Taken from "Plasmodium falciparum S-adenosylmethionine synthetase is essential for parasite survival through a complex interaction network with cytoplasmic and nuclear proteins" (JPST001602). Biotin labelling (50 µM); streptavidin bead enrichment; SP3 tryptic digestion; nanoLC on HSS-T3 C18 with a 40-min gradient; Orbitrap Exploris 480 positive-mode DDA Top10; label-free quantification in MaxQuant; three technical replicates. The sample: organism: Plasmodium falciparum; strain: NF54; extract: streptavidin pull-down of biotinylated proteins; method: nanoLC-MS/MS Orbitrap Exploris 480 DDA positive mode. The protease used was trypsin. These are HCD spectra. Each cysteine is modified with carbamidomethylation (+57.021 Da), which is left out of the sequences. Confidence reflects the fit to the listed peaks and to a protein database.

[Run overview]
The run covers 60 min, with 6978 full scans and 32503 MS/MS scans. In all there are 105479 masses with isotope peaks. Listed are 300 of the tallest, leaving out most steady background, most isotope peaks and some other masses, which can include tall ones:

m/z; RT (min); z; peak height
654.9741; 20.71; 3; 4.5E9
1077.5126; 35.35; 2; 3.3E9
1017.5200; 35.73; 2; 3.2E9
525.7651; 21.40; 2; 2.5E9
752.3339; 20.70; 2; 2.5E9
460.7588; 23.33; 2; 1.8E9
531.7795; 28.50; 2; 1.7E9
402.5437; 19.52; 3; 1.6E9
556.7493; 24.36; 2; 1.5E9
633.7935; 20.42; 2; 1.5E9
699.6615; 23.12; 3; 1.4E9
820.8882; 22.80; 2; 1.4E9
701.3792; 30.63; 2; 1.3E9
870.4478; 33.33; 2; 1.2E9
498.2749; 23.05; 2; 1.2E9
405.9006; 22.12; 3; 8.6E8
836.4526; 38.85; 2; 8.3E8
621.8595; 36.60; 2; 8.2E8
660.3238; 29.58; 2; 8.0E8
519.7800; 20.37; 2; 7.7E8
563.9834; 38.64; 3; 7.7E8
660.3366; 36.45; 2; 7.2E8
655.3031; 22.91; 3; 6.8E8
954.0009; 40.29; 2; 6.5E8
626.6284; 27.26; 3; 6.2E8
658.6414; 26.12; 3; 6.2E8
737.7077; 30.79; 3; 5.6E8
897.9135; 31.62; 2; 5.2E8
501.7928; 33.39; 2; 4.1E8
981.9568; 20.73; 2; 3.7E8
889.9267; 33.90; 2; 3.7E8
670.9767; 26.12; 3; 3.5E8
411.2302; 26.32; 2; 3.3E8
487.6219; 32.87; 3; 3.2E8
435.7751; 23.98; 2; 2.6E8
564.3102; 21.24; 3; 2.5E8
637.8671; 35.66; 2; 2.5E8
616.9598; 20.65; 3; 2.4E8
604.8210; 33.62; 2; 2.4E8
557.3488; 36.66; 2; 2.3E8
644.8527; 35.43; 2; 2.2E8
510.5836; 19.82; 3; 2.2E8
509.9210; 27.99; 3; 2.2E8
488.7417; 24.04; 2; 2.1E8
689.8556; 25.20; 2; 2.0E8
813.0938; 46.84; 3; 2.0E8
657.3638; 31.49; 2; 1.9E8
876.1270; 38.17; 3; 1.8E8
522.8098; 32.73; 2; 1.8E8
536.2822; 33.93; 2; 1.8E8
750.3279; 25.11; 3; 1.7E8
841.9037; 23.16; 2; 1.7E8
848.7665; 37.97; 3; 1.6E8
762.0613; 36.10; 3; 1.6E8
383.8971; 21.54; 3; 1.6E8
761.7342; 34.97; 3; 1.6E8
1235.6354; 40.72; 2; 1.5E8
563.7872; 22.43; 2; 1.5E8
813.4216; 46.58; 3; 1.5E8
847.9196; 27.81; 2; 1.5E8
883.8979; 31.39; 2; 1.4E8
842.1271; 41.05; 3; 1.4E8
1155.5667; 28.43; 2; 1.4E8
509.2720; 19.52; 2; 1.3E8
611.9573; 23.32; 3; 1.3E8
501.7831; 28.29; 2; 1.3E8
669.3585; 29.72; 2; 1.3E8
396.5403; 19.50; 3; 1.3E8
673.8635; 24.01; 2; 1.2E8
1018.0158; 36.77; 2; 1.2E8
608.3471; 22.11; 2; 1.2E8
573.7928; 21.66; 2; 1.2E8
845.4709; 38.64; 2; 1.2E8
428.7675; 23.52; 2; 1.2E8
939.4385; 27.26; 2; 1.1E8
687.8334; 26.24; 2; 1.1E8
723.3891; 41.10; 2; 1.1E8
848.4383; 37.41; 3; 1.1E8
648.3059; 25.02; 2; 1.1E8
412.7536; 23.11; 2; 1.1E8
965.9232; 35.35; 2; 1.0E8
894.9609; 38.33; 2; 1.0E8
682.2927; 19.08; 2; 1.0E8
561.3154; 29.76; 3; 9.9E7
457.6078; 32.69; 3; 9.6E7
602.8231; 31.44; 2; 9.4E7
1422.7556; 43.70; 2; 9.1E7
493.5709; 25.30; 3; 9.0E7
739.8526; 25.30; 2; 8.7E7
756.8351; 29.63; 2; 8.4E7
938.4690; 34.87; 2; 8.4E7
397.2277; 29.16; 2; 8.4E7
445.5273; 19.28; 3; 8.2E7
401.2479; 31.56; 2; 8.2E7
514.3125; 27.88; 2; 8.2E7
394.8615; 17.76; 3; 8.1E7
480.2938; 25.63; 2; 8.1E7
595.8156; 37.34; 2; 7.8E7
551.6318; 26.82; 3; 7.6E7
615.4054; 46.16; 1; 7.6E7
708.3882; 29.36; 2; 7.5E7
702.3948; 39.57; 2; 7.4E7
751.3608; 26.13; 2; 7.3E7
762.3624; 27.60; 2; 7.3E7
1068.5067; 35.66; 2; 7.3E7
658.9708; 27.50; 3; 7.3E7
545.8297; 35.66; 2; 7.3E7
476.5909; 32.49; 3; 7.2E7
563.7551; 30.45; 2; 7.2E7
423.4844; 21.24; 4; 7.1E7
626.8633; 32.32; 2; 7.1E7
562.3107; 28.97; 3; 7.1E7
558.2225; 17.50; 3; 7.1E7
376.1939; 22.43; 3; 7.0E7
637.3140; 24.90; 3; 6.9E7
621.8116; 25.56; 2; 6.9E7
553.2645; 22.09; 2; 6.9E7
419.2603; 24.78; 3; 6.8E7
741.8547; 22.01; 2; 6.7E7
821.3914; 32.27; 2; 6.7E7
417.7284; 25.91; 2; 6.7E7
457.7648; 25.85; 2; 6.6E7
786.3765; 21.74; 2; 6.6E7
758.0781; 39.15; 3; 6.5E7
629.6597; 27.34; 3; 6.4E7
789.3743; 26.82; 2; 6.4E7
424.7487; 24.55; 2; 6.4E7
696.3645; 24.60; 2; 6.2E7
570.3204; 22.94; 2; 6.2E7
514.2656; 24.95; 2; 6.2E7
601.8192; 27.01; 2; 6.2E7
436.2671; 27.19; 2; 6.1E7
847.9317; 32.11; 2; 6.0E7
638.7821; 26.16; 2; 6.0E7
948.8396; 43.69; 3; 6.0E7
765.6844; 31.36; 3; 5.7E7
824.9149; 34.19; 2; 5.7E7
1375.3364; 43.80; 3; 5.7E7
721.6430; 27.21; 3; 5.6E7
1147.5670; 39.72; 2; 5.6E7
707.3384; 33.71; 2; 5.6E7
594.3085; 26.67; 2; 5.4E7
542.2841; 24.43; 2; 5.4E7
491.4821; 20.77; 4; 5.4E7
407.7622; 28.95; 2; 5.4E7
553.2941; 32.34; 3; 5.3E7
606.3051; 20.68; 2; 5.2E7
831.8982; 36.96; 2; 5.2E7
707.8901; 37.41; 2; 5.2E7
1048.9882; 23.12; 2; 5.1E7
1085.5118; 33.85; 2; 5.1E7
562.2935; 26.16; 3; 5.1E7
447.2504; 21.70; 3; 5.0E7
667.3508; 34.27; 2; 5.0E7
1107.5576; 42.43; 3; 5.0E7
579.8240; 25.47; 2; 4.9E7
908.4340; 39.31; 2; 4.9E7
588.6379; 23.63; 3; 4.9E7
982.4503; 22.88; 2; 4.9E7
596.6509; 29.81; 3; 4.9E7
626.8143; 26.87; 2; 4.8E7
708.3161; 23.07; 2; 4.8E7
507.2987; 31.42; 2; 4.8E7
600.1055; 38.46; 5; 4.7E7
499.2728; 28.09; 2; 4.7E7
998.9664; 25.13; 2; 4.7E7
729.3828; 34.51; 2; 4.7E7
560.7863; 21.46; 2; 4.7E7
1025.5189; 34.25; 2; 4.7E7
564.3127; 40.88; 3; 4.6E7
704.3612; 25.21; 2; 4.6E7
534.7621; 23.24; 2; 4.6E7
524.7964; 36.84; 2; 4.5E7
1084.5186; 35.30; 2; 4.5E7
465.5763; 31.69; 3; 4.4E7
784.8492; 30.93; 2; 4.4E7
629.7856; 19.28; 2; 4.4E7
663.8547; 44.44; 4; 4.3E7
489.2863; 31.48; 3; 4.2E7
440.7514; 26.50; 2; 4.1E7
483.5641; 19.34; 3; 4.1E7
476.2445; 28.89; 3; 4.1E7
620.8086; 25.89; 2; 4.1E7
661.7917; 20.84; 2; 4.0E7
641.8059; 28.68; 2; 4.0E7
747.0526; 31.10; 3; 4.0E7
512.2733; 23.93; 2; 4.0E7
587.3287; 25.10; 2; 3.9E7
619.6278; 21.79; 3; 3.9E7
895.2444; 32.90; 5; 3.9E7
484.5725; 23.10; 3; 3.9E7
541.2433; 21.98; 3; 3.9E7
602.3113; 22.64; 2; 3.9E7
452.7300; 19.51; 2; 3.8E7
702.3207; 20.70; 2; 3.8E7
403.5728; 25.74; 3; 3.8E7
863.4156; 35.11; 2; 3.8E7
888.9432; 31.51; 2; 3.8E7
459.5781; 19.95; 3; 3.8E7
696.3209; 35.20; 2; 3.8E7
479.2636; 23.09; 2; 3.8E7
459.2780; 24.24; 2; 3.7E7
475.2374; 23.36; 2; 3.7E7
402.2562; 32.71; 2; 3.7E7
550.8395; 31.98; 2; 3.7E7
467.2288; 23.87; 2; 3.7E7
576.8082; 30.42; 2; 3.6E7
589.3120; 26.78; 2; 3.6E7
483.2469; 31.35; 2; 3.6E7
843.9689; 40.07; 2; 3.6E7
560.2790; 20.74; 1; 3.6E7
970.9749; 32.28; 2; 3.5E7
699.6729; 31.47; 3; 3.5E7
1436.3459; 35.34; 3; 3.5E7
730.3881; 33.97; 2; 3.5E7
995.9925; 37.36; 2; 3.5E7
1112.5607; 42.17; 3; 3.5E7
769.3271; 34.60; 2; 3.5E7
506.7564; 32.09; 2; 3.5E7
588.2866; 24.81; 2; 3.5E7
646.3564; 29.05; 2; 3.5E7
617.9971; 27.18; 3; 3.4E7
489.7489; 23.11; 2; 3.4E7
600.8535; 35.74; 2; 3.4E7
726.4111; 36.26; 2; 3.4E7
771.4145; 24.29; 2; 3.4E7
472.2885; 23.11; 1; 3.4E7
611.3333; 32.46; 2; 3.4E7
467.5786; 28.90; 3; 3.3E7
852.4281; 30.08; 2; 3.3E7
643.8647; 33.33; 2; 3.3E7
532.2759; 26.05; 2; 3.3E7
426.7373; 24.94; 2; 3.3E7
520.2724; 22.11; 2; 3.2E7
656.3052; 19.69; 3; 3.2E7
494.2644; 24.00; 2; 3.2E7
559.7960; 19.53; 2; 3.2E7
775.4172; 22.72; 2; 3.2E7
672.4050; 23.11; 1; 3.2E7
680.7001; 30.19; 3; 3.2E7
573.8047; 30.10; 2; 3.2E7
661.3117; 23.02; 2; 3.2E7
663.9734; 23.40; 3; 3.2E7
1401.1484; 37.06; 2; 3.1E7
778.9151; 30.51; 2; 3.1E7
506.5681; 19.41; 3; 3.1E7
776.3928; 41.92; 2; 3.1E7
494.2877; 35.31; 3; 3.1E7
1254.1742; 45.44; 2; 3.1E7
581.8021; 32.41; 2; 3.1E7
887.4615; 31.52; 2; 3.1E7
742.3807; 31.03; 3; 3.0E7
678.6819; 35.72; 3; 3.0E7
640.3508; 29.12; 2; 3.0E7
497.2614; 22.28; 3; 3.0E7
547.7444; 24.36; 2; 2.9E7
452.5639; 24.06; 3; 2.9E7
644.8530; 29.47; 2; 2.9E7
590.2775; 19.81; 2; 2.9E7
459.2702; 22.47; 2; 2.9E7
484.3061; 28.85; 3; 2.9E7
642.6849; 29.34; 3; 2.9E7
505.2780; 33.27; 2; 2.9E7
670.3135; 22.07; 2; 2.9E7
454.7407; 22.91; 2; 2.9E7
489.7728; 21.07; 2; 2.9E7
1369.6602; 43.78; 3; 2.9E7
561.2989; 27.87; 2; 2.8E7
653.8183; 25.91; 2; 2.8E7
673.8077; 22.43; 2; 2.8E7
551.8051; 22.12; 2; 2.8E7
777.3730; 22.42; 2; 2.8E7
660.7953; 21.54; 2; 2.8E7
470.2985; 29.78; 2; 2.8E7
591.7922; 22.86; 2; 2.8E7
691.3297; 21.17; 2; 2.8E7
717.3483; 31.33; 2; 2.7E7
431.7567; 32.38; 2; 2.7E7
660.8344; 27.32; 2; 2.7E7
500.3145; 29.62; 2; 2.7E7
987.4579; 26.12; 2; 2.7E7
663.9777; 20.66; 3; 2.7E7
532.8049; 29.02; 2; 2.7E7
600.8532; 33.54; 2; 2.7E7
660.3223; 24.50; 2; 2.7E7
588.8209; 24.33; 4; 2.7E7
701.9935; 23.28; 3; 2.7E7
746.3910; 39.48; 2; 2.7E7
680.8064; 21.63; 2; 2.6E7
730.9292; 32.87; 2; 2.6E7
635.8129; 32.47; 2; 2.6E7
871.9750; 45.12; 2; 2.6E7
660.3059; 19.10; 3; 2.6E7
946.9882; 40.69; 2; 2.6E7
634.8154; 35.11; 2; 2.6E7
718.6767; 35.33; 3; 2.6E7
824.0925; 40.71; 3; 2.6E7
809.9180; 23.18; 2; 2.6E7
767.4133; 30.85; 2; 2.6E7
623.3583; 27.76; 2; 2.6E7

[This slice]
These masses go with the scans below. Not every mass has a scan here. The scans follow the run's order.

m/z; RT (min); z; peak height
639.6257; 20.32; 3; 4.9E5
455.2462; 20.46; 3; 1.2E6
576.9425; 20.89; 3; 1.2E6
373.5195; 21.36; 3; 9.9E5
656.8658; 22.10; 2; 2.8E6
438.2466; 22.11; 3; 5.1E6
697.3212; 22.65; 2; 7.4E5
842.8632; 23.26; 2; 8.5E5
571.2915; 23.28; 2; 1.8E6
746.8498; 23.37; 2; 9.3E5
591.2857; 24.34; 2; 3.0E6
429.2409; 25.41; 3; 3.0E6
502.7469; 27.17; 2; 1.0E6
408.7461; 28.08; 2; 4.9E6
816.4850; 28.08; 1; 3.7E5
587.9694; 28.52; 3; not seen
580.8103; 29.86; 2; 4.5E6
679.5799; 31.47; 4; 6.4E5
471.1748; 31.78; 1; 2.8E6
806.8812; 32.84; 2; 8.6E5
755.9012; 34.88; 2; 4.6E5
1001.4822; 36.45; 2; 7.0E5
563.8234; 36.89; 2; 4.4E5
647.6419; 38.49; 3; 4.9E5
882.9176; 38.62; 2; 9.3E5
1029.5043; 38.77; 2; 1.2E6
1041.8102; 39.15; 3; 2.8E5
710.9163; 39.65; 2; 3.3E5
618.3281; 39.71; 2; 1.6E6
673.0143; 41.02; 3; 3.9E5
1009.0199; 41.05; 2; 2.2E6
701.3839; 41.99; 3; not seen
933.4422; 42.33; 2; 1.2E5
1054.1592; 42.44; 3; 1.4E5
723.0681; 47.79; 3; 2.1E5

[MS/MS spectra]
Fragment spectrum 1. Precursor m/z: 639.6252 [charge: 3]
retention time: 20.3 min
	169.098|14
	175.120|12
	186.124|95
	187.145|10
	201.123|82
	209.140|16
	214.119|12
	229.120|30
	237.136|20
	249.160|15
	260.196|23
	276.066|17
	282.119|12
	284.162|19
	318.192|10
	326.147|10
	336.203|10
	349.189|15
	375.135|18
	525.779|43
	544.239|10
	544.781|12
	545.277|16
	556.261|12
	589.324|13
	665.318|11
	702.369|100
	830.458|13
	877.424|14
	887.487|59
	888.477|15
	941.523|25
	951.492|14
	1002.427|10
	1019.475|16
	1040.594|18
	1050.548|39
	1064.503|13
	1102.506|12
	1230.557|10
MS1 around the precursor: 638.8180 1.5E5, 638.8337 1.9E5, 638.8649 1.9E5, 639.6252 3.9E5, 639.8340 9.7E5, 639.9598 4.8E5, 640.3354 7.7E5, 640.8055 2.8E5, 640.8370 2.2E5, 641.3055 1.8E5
Candidates, best first:
1) NVCDVVQTCHDAGISNK (confidence 90%)
Peak assignments: 186.124 is a2 | 214.119 is b2 | 589.324 is y6 | 665.318 is y12²⁺ | 1102.506 is y10 | 1230.557 is y11
Probable co-eluting peptide: DLYGKPSEELK, 2+, precursor 639.84. Ions: 229.120 is b2 | 260.196 is y2 | 702.369 is y6 | 887.487 is y8 | 1019.475 is b9 | 1050.548 is y9

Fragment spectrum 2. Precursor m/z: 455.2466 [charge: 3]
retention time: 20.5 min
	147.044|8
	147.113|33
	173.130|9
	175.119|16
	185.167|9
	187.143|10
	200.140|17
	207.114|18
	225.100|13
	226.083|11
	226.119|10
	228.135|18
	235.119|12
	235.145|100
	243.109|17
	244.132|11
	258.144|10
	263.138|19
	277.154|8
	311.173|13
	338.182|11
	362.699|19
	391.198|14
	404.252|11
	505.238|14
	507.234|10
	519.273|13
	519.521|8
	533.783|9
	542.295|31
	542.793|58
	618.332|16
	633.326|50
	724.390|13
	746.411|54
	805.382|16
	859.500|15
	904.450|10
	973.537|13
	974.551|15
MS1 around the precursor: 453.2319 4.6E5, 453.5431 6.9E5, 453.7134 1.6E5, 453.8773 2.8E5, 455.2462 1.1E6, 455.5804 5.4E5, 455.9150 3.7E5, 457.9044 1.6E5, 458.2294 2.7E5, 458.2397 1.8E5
Candidates, best first:
1) YVQNILNDKEK (confidence 99%)
Peak assignments: 147.113 is y1 | 200.140 is internal-VQ-CO | 228.135 is internal-VQ | 235.145 is a2 | 243.109 is internal-QN | 244.132 is internal-DK | 258.144 is y2-H2O | 263.138 is b2 | 391.198 is b3 | 404.252 is y3 | 505.238 is b4 | 519.273 is y4 | 542.295 is y9-H2O²⁺ | 542.793 is y9-NH3²⁺ | 618.332 is b5 | 633.326 is y5 | 746.411 is y6 | 859.500 is y7 | 973.537 is y8

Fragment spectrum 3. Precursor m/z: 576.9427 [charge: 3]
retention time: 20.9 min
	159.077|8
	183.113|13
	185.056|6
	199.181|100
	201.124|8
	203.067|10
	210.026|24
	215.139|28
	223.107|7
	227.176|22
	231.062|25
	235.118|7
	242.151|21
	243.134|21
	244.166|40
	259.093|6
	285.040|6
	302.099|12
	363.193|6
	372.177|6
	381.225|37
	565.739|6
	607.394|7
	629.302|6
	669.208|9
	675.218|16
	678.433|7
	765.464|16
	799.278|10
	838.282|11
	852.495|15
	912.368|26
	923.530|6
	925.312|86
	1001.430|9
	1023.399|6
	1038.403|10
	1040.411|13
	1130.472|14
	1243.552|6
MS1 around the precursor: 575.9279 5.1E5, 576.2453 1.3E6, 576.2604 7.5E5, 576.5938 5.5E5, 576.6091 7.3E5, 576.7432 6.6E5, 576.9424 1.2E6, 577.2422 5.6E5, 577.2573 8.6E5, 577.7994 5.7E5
Candidates, best first:
1) LEEIIEENESHTER with an M+1 precursor (confidence 90%)
Peak assignments: 215.139 is a2 | 243.134 is b2 | 372.177 is b3 | 565.739 is y9²⁺ | 629.302 is y5 | 1001.430 is y8 | 1130.472 is y9 | 1243.552 is y10

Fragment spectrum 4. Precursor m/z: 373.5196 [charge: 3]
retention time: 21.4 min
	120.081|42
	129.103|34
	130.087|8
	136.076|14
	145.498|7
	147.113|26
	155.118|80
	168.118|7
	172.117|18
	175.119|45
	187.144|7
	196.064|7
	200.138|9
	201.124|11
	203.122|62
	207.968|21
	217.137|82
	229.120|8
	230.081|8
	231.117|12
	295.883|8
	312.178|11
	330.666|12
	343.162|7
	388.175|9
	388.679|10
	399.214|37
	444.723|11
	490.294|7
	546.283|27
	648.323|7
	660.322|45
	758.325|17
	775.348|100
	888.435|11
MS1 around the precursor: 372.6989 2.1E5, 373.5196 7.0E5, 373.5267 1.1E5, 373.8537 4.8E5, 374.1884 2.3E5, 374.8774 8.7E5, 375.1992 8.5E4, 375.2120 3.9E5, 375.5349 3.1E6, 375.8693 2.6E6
Candidates, best first:
1) VMIDNFSHR (confidence 99%)
Peak assignments: 120.081 is F immonium | 175.119 is y1 | 201.124 is internal-ID-CO | 203.122 is a2 | 229.120 is internal-ID | 231.117 is b2 | 312.178 is y2 | 330.666 is y5²⁺ | 343.162 is internal-IDN | 388.175 is y6²⁺ | 399.214 is y3 | 444.723 is y7²⁺ | 546.283 is y4 | 660.322 is y5 | 758.325 is y6-NH3 | 775.348 is y6 | 888.435 is y7

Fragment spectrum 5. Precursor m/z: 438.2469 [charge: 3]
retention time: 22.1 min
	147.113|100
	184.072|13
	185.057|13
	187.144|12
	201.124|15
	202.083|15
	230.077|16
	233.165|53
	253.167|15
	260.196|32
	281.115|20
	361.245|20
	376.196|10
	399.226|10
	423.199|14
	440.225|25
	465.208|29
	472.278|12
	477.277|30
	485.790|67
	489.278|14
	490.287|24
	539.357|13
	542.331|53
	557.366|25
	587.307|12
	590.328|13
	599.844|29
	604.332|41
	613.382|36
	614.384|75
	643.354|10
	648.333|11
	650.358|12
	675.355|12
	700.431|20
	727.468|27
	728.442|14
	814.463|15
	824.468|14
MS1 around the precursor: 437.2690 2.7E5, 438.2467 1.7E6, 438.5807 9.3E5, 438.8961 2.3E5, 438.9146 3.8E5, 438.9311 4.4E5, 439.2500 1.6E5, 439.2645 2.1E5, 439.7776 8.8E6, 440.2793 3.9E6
Candidates, best first:
1) NDIRPLNETLK (confidence 99%)
Peak assignments: 147.113 is y1 | 202.083 is a2 | 230.077 is b2 | 260.196 is y2 | 361.245 is y3 | 399.226 is y7-NH3²⁺ | 472.278 is y4-H2O | 477.277 is y8-NH3²⁺ | 485.790 is y8²⁺ | 490.287 is y4 | 542.331 is y9²⁺ | 587.307 is y5-NH3 | 599.844 is y10²⁺ | 604.332 is y5 | 814.463 is y7

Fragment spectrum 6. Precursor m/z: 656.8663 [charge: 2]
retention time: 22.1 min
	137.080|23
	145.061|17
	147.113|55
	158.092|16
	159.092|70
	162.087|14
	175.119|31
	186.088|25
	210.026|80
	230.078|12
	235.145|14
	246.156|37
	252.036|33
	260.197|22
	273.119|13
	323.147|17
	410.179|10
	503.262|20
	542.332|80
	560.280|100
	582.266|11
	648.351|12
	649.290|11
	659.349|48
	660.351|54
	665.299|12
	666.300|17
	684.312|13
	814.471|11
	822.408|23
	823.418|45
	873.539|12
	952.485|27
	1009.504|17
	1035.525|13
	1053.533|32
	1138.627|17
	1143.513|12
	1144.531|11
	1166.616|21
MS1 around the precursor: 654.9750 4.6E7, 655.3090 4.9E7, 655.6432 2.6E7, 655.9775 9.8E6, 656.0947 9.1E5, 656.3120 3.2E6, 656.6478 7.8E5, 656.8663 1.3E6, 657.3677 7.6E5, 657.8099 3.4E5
Same neutral mass as scan 5, in a different charge state and at about the same time. Recurring here: that scan's b2, y1, y2, y7 and y9²⁺.
Candidates, best first:
1) NDIRPLNETLK (confidence 99%)
Peak assignments: 147.113 is y1 | 230.078 is b2 | 260.197 is y2 | 542.332 is y9²⁺ | 648.351 is precursor-NH3²⁺ | 814.471 is y7 | 952.485 is b8 | 1035.525 is b9-H2O | 1053.533 is b9 | 1138.627 is a10 | 1166.616 is b10

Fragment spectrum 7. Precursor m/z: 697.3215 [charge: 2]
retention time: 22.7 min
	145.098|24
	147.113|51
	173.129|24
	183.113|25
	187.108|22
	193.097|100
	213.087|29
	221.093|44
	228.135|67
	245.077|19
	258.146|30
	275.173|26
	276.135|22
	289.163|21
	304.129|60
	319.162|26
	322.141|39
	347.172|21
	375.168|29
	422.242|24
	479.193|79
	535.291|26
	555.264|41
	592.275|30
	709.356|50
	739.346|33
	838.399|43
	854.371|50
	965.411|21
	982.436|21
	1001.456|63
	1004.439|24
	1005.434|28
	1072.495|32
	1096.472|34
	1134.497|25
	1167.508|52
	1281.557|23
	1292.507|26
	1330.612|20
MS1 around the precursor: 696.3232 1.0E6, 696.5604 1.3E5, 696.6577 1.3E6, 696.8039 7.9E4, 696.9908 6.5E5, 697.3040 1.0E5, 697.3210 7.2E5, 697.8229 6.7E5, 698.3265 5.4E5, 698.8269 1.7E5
Candidates, best first:
1) GYTAYESEAFQK (confidence 99%)
Peak assignments: 147.113 is y1 | 193.097 is a2 | 221.093 is b2 | 258.146 is y2-NH3 | 275.173 is y2 | 276.135 is internal-FQ | 304.129 is b3-H2O | 322.141 is b3 | 347.172 is internal-AFQ | 375.168 is b4-H2O | 422.242 is y3 | 709.356 is y6 | 838.399 is y7 | 1001.456 is y8 | 1072.495 is y9

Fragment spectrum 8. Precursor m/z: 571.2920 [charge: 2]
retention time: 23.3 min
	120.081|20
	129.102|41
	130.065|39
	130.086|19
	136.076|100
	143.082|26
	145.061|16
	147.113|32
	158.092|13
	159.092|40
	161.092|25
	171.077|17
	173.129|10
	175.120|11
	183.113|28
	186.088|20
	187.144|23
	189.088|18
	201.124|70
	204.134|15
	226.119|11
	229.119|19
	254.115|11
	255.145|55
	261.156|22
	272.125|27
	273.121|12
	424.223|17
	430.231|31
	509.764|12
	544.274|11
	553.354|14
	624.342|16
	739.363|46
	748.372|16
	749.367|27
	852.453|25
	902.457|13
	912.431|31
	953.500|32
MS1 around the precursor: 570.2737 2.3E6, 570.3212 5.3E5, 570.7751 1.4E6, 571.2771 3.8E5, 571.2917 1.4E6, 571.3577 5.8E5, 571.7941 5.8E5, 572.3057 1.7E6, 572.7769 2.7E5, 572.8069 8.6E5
Candidates, best first:
1) STTLDSLYNK (confidence 99%)
Peak assignments: 129.102 is y1-H2O | 130.086 is y1-NH3 | 136.076 is Y immonium | 147.113 is y1 | 161.092 is a2 | 171.077 is b2-H2O | 189.088 is b2 | 261.156 is y2 | 272.125 is b3-H2O | 424.223 is y3 | 624.342 is y5 | 739.363 is y6 | 852.453 is y7 | 953.500 is y8

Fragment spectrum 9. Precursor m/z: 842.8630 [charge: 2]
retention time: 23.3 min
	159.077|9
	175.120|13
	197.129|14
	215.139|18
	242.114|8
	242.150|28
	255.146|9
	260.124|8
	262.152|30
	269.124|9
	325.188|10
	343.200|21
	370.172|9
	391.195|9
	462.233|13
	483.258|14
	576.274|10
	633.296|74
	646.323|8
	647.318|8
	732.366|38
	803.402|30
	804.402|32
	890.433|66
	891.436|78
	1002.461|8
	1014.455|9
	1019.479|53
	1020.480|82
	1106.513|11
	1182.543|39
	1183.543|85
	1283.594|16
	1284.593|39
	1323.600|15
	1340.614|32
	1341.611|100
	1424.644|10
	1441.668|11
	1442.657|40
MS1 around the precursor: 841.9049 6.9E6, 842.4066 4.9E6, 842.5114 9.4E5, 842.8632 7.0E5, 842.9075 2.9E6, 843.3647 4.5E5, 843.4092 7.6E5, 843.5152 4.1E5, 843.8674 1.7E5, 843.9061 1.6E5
Candidates, best first:
1) GEDNYNECNITDLK (confidence 60%)
Peak assignments: 159.077 is a2 | 1106.513 is y9

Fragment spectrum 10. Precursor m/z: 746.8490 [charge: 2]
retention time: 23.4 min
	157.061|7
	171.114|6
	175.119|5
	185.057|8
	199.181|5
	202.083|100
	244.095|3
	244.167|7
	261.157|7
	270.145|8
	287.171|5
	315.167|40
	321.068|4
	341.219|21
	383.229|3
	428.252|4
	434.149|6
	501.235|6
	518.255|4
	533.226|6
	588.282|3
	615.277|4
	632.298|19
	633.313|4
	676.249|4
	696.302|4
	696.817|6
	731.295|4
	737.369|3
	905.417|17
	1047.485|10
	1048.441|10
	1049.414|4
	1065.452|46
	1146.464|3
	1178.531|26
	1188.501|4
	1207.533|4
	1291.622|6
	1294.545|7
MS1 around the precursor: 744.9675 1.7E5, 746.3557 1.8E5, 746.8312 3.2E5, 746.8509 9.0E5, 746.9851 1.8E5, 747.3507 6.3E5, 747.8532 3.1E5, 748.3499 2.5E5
Candidates, best first:
1) SNIICCINQENK (confidence 99%)
Peak assignments: 185.057 is b2-NH3 | 202.083 is b2 | 244.095 is internal-EN | 261.157 is y2 | 287.171 is a3 | 315.167 is b3 | 321.068 is internal-CC | 341.219 is internal-NII | 428.252 is b4 | 501.235 is y4-NH3 | 518.255 is y4 | 533.226 is y8²⁺ | 588.282 is b5 | 615.277 is y5-NH3 | 632.298 is y5 | 731.295 is b6-NH3 | 905.417 is y7 | 1065.452 is y8 | 1178.531 is y9 | 1291.622 is y10

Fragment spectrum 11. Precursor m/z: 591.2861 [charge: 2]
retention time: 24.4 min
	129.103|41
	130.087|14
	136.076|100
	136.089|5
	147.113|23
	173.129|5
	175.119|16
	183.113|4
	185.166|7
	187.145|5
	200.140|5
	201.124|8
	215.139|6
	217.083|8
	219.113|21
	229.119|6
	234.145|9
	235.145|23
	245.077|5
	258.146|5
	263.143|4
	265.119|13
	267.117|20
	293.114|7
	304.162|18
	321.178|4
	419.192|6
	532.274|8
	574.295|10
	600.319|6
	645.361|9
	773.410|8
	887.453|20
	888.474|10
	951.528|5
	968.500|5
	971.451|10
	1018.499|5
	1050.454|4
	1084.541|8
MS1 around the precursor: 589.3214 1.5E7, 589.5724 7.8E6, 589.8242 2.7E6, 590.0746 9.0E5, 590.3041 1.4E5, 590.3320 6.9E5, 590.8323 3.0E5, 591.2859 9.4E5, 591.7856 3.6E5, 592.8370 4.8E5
Candidates, best first:
1) YMNQLIDER (confidence 99%)
Peak assignments: 136.076 is Y immonium | 175.119 is y1 | 201.124 is internal-ID-CO | 217.083 is internal-DE-CO | 229.119 is internal-ID | 245.077 is internal-DE | 267.117 is a2 | 304.162 is y2 | 419.192 is y3 | 532.274 is y4 | 645.361 is y5 | 773.410 is y6 | 887.453 is y7 | 1018.499 is y8

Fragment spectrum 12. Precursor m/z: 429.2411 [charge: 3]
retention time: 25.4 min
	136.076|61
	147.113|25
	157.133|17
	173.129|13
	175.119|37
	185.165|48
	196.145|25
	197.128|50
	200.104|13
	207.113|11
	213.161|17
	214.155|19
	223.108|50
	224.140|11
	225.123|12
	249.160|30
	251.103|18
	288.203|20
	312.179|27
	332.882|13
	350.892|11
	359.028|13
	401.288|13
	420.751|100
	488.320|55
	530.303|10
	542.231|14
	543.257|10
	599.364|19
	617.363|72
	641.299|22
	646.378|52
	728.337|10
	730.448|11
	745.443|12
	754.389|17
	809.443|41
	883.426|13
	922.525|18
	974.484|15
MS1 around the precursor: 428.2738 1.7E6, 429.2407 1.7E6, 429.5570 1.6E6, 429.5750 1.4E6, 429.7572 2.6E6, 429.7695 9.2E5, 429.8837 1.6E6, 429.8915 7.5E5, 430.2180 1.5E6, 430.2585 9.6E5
Candidates, best first:
1) ISYIYEELKK (confidence 90%)
Peak assignments: 136.076 is Y immonium | 147.113 is y1 | 173.129 is a2 | 646.378 is y5 | 809.443 is y6 | 922.525 is y7
Probable co-eluting peptide: QLESLIR, 2+, precursor 429.76. Ions: 175.119 is y1 | 288.203 is y2 | 401.288 is y3 | 488.320 is y4 | 617.363 is y5 | 730.448 is y6

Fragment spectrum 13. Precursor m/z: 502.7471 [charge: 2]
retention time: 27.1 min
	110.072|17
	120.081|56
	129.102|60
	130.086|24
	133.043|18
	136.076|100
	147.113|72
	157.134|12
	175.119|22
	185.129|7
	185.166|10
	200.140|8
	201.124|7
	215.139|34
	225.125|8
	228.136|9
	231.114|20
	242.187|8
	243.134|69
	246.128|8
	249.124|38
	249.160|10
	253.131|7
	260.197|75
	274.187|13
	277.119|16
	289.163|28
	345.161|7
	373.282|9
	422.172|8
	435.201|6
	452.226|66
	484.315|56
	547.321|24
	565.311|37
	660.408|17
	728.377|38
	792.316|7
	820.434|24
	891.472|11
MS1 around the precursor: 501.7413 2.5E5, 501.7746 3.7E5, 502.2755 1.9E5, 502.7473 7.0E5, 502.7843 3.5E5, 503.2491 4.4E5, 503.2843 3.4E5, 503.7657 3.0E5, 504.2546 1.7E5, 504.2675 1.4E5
Candidates, best first:
1) EFYLYGGR (confidence 99%)
Peak assignments: 120.081 is F immonium | 136.076 is Y immonium | 175.119 is y1 | 249.124 is a2 | 277.119 is b2 | 289.163 is y3 | 422.172 is b3-H2O | 435.201 is y4-NH3 | 452.226 is y4 | 565.311 is y5 | 728.377 is y6

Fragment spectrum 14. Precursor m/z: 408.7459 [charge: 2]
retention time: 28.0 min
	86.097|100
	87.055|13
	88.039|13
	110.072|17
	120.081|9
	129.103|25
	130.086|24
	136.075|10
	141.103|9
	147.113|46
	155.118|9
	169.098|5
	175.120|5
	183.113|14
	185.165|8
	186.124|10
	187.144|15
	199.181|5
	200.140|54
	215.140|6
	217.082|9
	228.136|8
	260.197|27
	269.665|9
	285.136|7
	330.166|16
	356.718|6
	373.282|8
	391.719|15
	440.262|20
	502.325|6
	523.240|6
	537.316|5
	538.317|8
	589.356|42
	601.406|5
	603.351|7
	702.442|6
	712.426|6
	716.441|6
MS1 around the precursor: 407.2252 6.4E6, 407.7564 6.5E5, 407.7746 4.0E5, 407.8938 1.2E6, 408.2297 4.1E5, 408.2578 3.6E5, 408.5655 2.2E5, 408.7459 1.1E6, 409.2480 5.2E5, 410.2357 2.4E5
Candidates, best first:
1) NLSELLK (confidence 85%)
Peak assignments: 86.097 is L/I immonium | 87.055 is a1 | 129.103 is y1-H2O | 130.086 is y1-NH3 | 147.113 is y1 | 200.140 is a2 | 217.082 is internal-SE | 228.136 is b2 | 260.197 is y2 | 330.166 is internal-LSE | 373.282 is y3 | 502.325 is y4 | 589.356 is y5 | 702.442 is y6

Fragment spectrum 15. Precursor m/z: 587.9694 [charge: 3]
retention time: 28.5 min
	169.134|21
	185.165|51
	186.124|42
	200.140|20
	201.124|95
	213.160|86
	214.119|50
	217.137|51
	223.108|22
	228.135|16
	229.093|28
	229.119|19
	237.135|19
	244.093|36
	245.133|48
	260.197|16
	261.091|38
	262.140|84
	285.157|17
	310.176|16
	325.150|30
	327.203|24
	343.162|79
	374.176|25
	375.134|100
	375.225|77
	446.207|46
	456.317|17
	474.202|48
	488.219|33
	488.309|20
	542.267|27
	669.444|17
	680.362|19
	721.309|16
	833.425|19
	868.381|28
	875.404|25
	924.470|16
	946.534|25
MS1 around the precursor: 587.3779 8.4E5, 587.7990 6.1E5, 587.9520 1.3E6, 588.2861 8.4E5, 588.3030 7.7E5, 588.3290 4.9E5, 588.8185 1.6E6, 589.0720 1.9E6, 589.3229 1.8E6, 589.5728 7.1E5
Candidates, best first:
1) LGNLYVQVHEGFTER (confidence 60%)
Peak assignments: 285.157 is b3 | 721.309 is y6-NH3 | 875.404 is y7

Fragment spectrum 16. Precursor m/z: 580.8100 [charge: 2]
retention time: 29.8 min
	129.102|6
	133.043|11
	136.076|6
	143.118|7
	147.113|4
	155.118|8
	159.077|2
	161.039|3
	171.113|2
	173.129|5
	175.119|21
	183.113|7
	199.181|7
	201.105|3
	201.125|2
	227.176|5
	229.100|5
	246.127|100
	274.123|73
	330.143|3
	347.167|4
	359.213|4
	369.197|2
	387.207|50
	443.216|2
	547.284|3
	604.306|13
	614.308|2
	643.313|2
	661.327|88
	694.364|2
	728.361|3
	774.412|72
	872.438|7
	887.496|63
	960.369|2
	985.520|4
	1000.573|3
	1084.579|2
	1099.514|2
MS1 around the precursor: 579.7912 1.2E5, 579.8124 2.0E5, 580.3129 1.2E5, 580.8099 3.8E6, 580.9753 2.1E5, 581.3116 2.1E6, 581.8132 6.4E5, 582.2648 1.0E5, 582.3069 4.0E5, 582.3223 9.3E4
Candidates, best first:
1) CLLLGGSIGDR (confidence 99%)
Peak assignments: 133.043 is a1 | 143.118 is internal-LG-CO | 171.113 is internal-LG | 173.129 is internal-SI-CO | 175.119 is y1 | 183.113 is internal-SI-H2O | 199.181 is internal-LL-CO | 201.125 is internal-SI | 227.176 is internal-LL | 246.127 is a2 | 274.123 is b2 | 330.143 is y3-NH3 | 347.167 is y3 | 359.213 is a3 | 369.197 is b3-H2O | 387.207 is b3 | 547.284 is y5 | 604.306 is y6 | 643.313 is y7-H2O | 661.327 is y7 | 774.412 is y8 | 887.496 is y9 | 1000.573 is y10

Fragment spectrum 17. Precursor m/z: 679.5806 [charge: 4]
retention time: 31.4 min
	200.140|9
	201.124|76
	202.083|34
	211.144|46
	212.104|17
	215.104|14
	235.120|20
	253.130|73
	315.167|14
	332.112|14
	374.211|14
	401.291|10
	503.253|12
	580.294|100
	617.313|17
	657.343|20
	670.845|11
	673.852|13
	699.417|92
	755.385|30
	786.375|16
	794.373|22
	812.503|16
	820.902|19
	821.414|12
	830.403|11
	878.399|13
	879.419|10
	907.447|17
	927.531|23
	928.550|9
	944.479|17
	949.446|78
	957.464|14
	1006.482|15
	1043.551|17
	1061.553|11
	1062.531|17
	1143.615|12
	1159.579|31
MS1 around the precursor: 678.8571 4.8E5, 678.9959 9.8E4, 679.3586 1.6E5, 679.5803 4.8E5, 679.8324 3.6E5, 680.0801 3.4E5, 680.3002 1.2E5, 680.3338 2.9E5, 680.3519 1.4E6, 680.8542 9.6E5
Candidates, best first:
1) DIPNYSISNAMYLNIKDEDDTKR (confidence 90%)
Peak assignments: 201.124 is a2 | 617.313 is y10²⁺ | 673.852 is y11²⁺ | 755.385 is y12²⁺ | 786.375 is b7-NH3 | 820.902 is y13²⁺ | 878.399 is y7 | 1006.482 is y8

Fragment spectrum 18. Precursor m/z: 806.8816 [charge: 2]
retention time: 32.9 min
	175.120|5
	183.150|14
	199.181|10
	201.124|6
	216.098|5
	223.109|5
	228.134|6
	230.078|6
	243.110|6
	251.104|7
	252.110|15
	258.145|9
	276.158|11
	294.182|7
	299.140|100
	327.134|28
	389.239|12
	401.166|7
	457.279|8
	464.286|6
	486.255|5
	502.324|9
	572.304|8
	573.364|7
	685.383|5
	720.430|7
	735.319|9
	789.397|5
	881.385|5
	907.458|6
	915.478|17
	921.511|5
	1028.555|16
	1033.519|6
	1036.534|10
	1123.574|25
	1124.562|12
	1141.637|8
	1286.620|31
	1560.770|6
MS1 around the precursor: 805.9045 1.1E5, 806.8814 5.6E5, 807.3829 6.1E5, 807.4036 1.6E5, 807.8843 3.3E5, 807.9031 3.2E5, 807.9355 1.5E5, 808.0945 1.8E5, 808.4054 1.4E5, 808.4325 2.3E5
Candidates, best first:
1) YYYSDNSFALLEK (confidence 99%)
Peak assignments: 223.109 is internal-YS-CO | 230.078 is internal-DN | 251.104 is internal-YS | 258.145 is y2-H2O | 276.158 is y2 | 299.140 is a2 | 327.134 is b2 | 389.239 is y3 | 502.324 is y4 | 573.364 is y5 | 720.430 is y6 | 921.511 is y8 | 1036.534 is y9 | 1123.574 is y10 | 1286.620 is y11

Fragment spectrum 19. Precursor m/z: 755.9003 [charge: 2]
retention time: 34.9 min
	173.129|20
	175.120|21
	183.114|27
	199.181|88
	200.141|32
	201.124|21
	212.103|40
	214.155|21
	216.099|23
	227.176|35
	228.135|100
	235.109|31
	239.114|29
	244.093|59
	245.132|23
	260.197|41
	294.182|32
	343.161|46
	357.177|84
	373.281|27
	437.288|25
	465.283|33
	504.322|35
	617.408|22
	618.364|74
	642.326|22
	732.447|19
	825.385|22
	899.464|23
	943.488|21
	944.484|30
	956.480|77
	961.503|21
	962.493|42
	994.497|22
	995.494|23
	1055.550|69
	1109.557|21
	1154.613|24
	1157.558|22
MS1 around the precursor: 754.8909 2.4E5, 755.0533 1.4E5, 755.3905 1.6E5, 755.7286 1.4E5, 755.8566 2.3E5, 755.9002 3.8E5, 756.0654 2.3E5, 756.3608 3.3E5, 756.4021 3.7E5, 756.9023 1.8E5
Candidates, best first:
1) INEVVGSGINSFFK (confidence 99%)
Peak assignments: 200.141 is a2 | 228.135 is b2 | 294.182 is y2 | 343.161 is internal-NEV | 357.177 is b3 | 642.326 is y5 | 899.464 is y8 | 956.480 is y9 | 1055.550 is y10 | 1154.613 is y11

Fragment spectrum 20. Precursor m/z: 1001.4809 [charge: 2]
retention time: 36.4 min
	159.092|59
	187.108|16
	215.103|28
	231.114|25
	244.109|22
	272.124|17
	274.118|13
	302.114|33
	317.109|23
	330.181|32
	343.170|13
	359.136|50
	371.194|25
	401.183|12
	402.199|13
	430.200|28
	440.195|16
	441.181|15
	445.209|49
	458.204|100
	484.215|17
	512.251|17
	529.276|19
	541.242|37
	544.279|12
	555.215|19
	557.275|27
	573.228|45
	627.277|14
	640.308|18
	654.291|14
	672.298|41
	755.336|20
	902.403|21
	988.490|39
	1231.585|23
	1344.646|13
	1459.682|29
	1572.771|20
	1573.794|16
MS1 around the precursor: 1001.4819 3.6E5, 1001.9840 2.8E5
Candidates, best first:
1) DSNIIDLNEPLYNYYR (confidence 90%)
Peak assignments: 317.109 is b3 | 402.199 is a4 | 430.200 is b4 | 484.215 is y3-NH3 | 988.490 is y7 | 1231.585 is y9 | 1344.646 is y10 | 1459.682 is y11 | 1572.771 is y12

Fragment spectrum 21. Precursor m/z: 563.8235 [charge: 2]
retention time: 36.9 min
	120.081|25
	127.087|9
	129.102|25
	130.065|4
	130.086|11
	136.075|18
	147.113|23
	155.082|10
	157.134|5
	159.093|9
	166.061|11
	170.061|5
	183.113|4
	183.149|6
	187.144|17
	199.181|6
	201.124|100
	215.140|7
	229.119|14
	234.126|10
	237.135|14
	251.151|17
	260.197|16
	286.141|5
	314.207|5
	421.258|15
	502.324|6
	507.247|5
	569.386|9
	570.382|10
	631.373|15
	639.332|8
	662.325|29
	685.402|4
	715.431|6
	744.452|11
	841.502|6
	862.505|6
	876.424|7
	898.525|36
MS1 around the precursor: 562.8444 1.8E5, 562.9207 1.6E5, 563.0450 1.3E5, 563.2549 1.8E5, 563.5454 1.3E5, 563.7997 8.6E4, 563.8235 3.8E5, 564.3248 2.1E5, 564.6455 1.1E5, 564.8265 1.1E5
Candidates, best first:
1) DIGPIEELIK (confidence 99%)
Peak assignments: 127.087 is internal-GP-CO | 129.102 is y1-H2O | 130.086 is y1-NH3 | 147.113 is y1 | 155.082 is internal-GP | 201.124 is a2 | 229.119 is b2 | 260.197 is y2 | 286.141 is b3 | 421.258 is y7²⁺ | 502.324 is y4 | 631.373 is y5 | 744.452 is y6 | 841.502 is y7 | 898.525 is y8

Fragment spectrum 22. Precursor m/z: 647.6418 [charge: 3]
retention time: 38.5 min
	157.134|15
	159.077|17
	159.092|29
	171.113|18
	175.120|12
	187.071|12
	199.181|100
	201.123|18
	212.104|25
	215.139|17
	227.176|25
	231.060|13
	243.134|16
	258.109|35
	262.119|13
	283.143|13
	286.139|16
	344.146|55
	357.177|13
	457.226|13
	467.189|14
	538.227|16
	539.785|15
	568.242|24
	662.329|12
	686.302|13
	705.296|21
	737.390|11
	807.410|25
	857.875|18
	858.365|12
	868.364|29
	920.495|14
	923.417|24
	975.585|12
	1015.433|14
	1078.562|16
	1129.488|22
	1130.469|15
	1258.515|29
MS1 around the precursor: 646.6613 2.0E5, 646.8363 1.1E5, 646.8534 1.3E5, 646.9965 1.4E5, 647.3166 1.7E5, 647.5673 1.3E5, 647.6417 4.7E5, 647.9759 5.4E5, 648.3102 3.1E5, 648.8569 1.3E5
Candidates, best first:
1) LLDDLLENFYHSCSSK (confidence 99%)
Peak assignments: 199.181 is a2 | 215.139 is internal-LE-CO | 227.176 is b2 | 231.060 is internal-DD | 243.134 is internal-LE | 262.119 is internal-NF | 344.146 is y6-H2O²⁺ | 357.177 is internal-LEN | 457.226 is b4 | 568.242 is y5 | 686.302 is y11²⁺ | 705.296 is y6 | 857.875 is y14²⁺ | 868.364 is y7 | 1015.433 is y8 | 1129.488 is y9 | 1258.515 is y10

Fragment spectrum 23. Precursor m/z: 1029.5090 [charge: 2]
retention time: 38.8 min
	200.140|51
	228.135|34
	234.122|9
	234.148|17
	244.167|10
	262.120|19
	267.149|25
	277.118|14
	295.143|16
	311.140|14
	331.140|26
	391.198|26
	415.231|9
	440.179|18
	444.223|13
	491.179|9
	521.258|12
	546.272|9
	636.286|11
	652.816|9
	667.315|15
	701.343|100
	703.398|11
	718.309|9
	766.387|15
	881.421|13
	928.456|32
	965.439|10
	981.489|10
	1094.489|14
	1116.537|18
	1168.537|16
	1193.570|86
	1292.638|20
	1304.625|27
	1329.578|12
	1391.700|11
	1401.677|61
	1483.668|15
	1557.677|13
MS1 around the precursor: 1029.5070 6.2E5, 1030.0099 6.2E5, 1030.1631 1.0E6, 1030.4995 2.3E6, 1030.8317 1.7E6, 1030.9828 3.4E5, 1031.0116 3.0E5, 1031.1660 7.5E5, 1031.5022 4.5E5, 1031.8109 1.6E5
Candidates, best first:
1) NIYFEVVPDYDNLESIK (confidence 90%)
Peak assignments: 200.140 is a2 | 228.135 is b2 | 391.198 is b3 | 440.179 is internal-YFE | 491.179 is internal-PDYD | 667.315 is b5 | 703.398 is y6 | 718.309 is internal-PDYDNL | 981.489 is y8 | 1193.570 is y10 | 1292.638 is y11 | 1391.700 is y12

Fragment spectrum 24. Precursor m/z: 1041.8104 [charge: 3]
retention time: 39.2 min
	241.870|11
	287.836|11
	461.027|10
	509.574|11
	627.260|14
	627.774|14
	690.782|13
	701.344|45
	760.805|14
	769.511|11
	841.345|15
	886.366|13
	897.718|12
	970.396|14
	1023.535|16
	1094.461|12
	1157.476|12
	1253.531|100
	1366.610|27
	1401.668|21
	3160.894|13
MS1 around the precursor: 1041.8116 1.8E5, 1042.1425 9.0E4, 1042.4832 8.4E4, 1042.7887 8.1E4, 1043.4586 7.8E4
Candidates, best first:
1) NPTLSLDNESNNDASALLPWEQYDEMR with an M+1 precursor (confidence 60%)
Peak assignments: 627.260 is y9²⁺ | 841.345 is y6 | 970.396 is y7 | 1253.531 is y9 | 1366.610 is y10

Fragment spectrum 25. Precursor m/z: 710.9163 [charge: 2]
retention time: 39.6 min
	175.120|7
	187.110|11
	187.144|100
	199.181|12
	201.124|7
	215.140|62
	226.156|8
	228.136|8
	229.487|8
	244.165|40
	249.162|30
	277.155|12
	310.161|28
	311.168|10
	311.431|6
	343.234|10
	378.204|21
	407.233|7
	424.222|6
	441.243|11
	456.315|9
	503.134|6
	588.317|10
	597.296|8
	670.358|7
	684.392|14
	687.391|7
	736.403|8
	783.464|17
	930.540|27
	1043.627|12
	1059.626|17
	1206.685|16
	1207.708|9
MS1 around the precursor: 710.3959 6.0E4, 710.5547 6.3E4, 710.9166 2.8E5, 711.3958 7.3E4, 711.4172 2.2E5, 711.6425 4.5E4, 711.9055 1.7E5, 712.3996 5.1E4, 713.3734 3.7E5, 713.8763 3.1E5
Candidates, best first:
1) TIYLFVNNIVPK (confidence 99%)
Peak assignments: 187.144 is a2 | 215.140 is b2 | 226.156 is y2-H2O | 244.165 is y2 | 249.162 is internal-IY-CO | 277.155 is internal-IY | 343.234 is y3 | 378.204 is b3 | 424.222 is internal-YLF | 441.243 is internal-VNNI | 456.315 is y4 | 684.392 is y6 | 783.464 is y7 | 930.540 is y8 | 1043.627 is y9 | 1206.685 is y10

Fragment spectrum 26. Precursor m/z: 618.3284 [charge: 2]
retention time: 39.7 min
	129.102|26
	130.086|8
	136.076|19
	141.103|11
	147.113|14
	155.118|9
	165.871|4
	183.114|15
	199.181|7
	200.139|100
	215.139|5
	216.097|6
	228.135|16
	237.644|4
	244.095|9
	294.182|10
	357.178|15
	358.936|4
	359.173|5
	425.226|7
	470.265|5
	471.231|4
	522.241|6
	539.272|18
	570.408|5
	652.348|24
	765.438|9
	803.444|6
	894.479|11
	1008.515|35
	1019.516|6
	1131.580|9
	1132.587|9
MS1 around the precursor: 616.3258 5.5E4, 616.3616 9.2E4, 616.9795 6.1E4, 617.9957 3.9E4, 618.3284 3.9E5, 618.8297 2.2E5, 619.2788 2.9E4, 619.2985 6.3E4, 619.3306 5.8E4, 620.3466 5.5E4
Candidates, best first:
1) NINEIINMFK (confidence 99%)
Peak assignments: 129.102 is y1-H2O | 130.086 is y1-NH3 | 147.113 is y1 | 200.139 is a2 | 216.097 is internal-NE-CO | 228.135 is b2 | 244.095 is internal-NE | 294.182 is y2 | 357.178 is internal-INE | 359.173 is internal-INM | 425.226 is y3 | 470.265 is internal-INEI | 522.241 is y4-NH3 | 539.272 is y4 | 652.348 is y5 | 765.438 is y6 | 894.479 is y7 | 1008.515 is y8

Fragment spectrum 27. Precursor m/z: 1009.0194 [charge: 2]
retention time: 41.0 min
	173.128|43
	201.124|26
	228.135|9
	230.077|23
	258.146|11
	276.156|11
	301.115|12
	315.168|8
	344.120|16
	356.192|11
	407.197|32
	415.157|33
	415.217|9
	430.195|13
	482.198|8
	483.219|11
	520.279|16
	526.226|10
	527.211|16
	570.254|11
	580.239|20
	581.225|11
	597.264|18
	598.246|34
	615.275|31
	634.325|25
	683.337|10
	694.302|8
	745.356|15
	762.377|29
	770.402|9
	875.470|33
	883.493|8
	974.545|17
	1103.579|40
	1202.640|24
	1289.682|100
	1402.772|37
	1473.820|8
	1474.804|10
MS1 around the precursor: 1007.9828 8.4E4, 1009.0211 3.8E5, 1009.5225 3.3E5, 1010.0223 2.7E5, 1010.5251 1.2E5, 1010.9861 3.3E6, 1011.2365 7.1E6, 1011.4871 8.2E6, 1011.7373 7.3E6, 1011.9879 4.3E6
Candidates, best first:
1) SINDNAISVEVIQNIMEK (confidence 99%)
Peak assignments: 173.128 is a2 | 201.124 is b2 | 228.135 is internal-IN | 230.077 is internal-ND | 258.146 is y2-H2O | 276.156 is y2 | 301.115 is internal-DNA | 315.168 is b3 | 344.120 is internal-NDN | 356.192 is internal-IQN | 407.197 is y3 | 415.157 is internal-NDNA | 415.217 is internal-SVEV | 430.195 is b4 | 520.279 is y4 | 526.226 is b5-H2O | 527.211 is b5-NH3 | 597.264 is b6-H2O | 598.246 is b6-NH3 | 615.275 is b6 | 634.325 is y5 | 745.356 is y6-NH3 | 762.377 is y6 | 875.470 is y7 | 974.545 is y8 | 1103.579 is y9 | 1202.640 is y10 | 1289.682 is y11 | 1402.772 is y12 | 1473.820 is y13

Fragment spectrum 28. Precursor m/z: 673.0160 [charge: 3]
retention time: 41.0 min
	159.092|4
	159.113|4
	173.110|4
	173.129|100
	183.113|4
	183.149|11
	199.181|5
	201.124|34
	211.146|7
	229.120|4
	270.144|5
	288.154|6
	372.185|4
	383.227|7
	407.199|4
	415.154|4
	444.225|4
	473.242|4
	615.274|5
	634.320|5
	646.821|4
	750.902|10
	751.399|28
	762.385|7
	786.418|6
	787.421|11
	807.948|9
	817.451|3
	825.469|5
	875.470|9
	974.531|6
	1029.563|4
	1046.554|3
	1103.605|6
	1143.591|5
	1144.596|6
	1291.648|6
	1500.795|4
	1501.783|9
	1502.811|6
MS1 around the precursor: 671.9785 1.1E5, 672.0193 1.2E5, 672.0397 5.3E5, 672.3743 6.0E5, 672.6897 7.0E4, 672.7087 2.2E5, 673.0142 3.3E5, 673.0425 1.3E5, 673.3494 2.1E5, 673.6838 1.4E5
The same neutral mass as scan 27, at another charge and at about the same time. Shared peaks include scan 27's b2, b6, y3, y5, y6, y7 and y8.
Candidates, best first:
1) SINDNAISVEVIQNIMEK (confidence 90%)
Peak assignments: 173.129 is a2 | 183.113 is b2-H2O | 201.124 is b2 | 229.120 is internal-VE | 407.199 is y3 | 615.274 is b6 | 634.320 is y5 | 762.385 is y6 | 875.470 is y7 | 974.531 is y8

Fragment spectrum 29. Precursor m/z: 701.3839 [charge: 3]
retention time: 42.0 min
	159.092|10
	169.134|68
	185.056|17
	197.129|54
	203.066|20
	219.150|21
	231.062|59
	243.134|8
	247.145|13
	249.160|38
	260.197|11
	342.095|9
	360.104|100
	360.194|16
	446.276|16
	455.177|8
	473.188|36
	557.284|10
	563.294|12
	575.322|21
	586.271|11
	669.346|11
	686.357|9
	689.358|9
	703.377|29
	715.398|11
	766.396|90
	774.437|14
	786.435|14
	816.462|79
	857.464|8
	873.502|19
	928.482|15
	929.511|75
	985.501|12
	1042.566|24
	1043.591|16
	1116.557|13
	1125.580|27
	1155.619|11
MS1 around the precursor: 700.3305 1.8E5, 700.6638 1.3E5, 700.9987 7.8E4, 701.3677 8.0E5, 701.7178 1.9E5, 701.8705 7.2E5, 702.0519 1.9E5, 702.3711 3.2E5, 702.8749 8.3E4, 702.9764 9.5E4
Candidates, best first:
1) HVLAFFAASDGIVLENLASK (confidence 90%)
Peak assignments: 715.398 is b6 | 774.437 is y7 | 786.435 is b7 | 857.464 is b8 | 873.502 is y8 | 1043.591 is y10 | 1116.557 is b11
Probable co-eluting peptide: DDELLLQEWLK, 2+, precursor 701.37. Ions: 231.062 is b2 | 260.197 is y2 | 360.104 is b3 | 446.276 is y3 | 473.188 is b4 | 575.322 is y4 | 586.271 is b5 | 703.377 is y5 | 816.462 is y6

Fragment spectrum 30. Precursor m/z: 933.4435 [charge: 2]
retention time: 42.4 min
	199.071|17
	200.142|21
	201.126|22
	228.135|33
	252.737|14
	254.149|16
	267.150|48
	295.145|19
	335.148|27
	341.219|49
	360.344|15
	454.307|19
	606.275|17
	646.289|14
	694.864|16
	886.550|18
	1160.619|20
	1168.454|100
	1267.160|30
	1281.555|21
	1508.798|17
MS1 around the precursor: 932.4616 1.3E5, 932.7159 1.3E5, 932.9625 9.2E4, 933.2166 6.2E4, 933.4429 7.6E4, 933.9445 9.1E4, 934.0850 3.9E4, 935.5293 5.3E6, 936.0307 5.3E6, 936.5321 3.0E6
Candidates, best first:
1) NILLMIPFDQACDCR (confidence 90%)
Peak assignments: 200.142 is a2 | 228.135 is b2 | 335.148 is y2 | 341.219 is b3 | 454.307 is b4 | 1168.454 is y9 | 1281.555 is y10

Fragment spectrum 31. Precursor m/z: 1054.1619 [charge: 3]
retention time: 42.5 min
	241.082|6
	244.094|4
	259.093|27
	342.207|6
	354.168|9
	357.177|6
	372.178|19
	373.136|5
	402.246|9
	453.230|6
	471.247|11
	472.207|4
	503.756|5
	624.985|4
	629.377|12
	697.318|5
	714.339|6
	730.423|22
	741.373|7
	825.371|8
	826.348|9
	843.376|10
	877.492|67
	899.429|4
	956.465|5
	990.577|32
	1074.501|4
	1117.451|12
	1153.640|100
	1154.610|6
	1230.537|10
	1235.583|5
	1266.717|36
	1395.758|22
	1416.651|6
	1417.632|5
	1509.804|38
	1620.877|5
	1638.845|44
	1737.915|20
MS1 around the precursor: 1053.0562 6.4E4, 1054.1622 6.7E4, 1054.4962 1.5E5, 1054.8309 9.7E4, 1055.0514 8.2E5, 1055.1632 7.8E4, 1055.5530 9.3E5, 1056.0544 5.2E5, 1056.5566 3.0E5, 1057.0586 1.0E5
Candidates, best first:
1) NYNVHIPNVDSYINTSVLSQEMCGMFK (confidence 60%)
Peak assignments: 741.373 is b6 | 1117.451 is y9 | 1230.537 is y10 | 1235.583 is b11-H2O | 1416.651 is b12
Probable co-eluting peptide: EEIVENEIYIFTNINIR, 2+, precursor 1055.05. Ions: 259.093 is b2 | 372.178 is b3 | 402.246 is y3 | 471.247 is b4 | 629.377 is y5 | 730.423 is y6 | 843.376 is b7 | 877.492 is y7 | 990.577 is y8 | 1153.640 is y9 | 1266.717 is y10 | 1395.758 is y11 | 1509.804 is y12 | 1638.845 is y13 | 1737.915 is y14

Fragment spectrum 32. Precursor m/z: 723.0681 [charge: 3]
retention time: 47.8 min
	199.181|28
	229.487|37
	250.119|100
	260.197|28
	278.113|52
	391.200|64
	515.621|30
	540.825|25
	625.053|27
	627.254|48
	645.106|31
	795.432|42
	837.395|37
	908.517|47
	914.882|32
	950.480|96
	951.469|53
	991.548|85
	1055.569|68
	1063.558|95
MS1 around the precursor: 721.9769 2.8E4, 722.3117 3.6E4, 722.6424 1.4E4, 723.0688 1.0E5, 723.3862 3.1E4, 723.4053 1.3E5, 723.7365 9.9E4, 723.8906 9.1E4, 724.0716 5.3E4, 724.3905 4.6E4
Candidates, best first:
1) DTCIHPLLLLNEDLFLLK (confidence 90%)
Peak assignments: 260.197 is y2 | 627.254 is b5 | 837.395 is b7 | 950.480 is b8 | 991.548 is y8 | 1063.558 is b9

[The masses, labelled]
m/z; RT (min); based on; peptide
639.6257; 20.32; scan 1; NVCDVVQTCHDAGISNK
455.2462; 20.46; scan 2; YVQNILNDKEK
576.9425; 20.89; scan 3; LEEIIEENESHTER with an M+1 precursor
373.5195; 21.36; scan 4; VMIDNFSHR
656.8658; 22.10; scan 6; NDIRPLNETLK
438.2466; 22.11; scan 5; NDIRPLNETLK
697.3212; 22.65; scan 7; GYTAYESEAFQK
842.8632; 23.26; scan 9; GEDNYNECNITDLK (uncertain)
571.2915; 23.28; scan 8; STTLDSLYNK
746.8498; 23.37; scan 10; SNIICCINQENK
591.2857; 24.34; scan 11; YMNQLIDER
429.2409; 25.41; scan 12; ISYIYEELKK
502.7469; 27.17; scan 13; EFYLYGGR
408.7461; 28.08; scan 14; NLSELLK
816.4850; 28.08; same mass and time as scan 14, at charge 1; NLSELLK
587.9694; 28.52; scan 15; LGNLYVQVHEGFTER (uncertain)
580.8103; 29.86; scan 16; CLLLGGSIGDR
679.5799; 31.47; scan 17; DIPNYSISNAMYLNIKDEDDTKR
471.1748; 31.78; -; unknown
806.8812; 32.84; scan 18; YYYSDNSFALLEK
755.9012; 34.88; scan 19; INEVVGSGINSFFK
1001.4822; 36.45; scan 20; DSNIIDLNEPLYNYYR
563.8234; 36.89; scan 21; DIGPIEELIK
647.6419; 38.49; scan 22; LLDDLLENFYHSCSSK
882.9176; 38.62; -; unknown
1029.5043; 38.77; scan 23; NIYFEVVPDYDNLESIK
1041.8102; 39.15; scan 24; NPTLSLDNESNNDASALLPWEQYDEMR with an M+1 precursor (uncertain)
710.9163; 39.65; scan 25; TIYLFVNNIVPK
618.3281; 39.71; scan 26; NINEIINMFK
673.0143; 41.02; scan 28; SINDNAISVEVIQNIMEK
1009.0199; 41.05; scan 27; SINDNAISVEVIQNIMEK
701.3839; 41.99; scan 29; HVLAFFAASDGIVLENLASK
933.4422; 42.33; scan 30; NILLMIPFDQACDCR
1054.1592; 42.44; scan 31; NYNVHIPNVDSYINTSVLSQEMCGMFK (uncertain)
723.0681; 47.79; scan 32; DTCIHPLLLLNEDLFLLK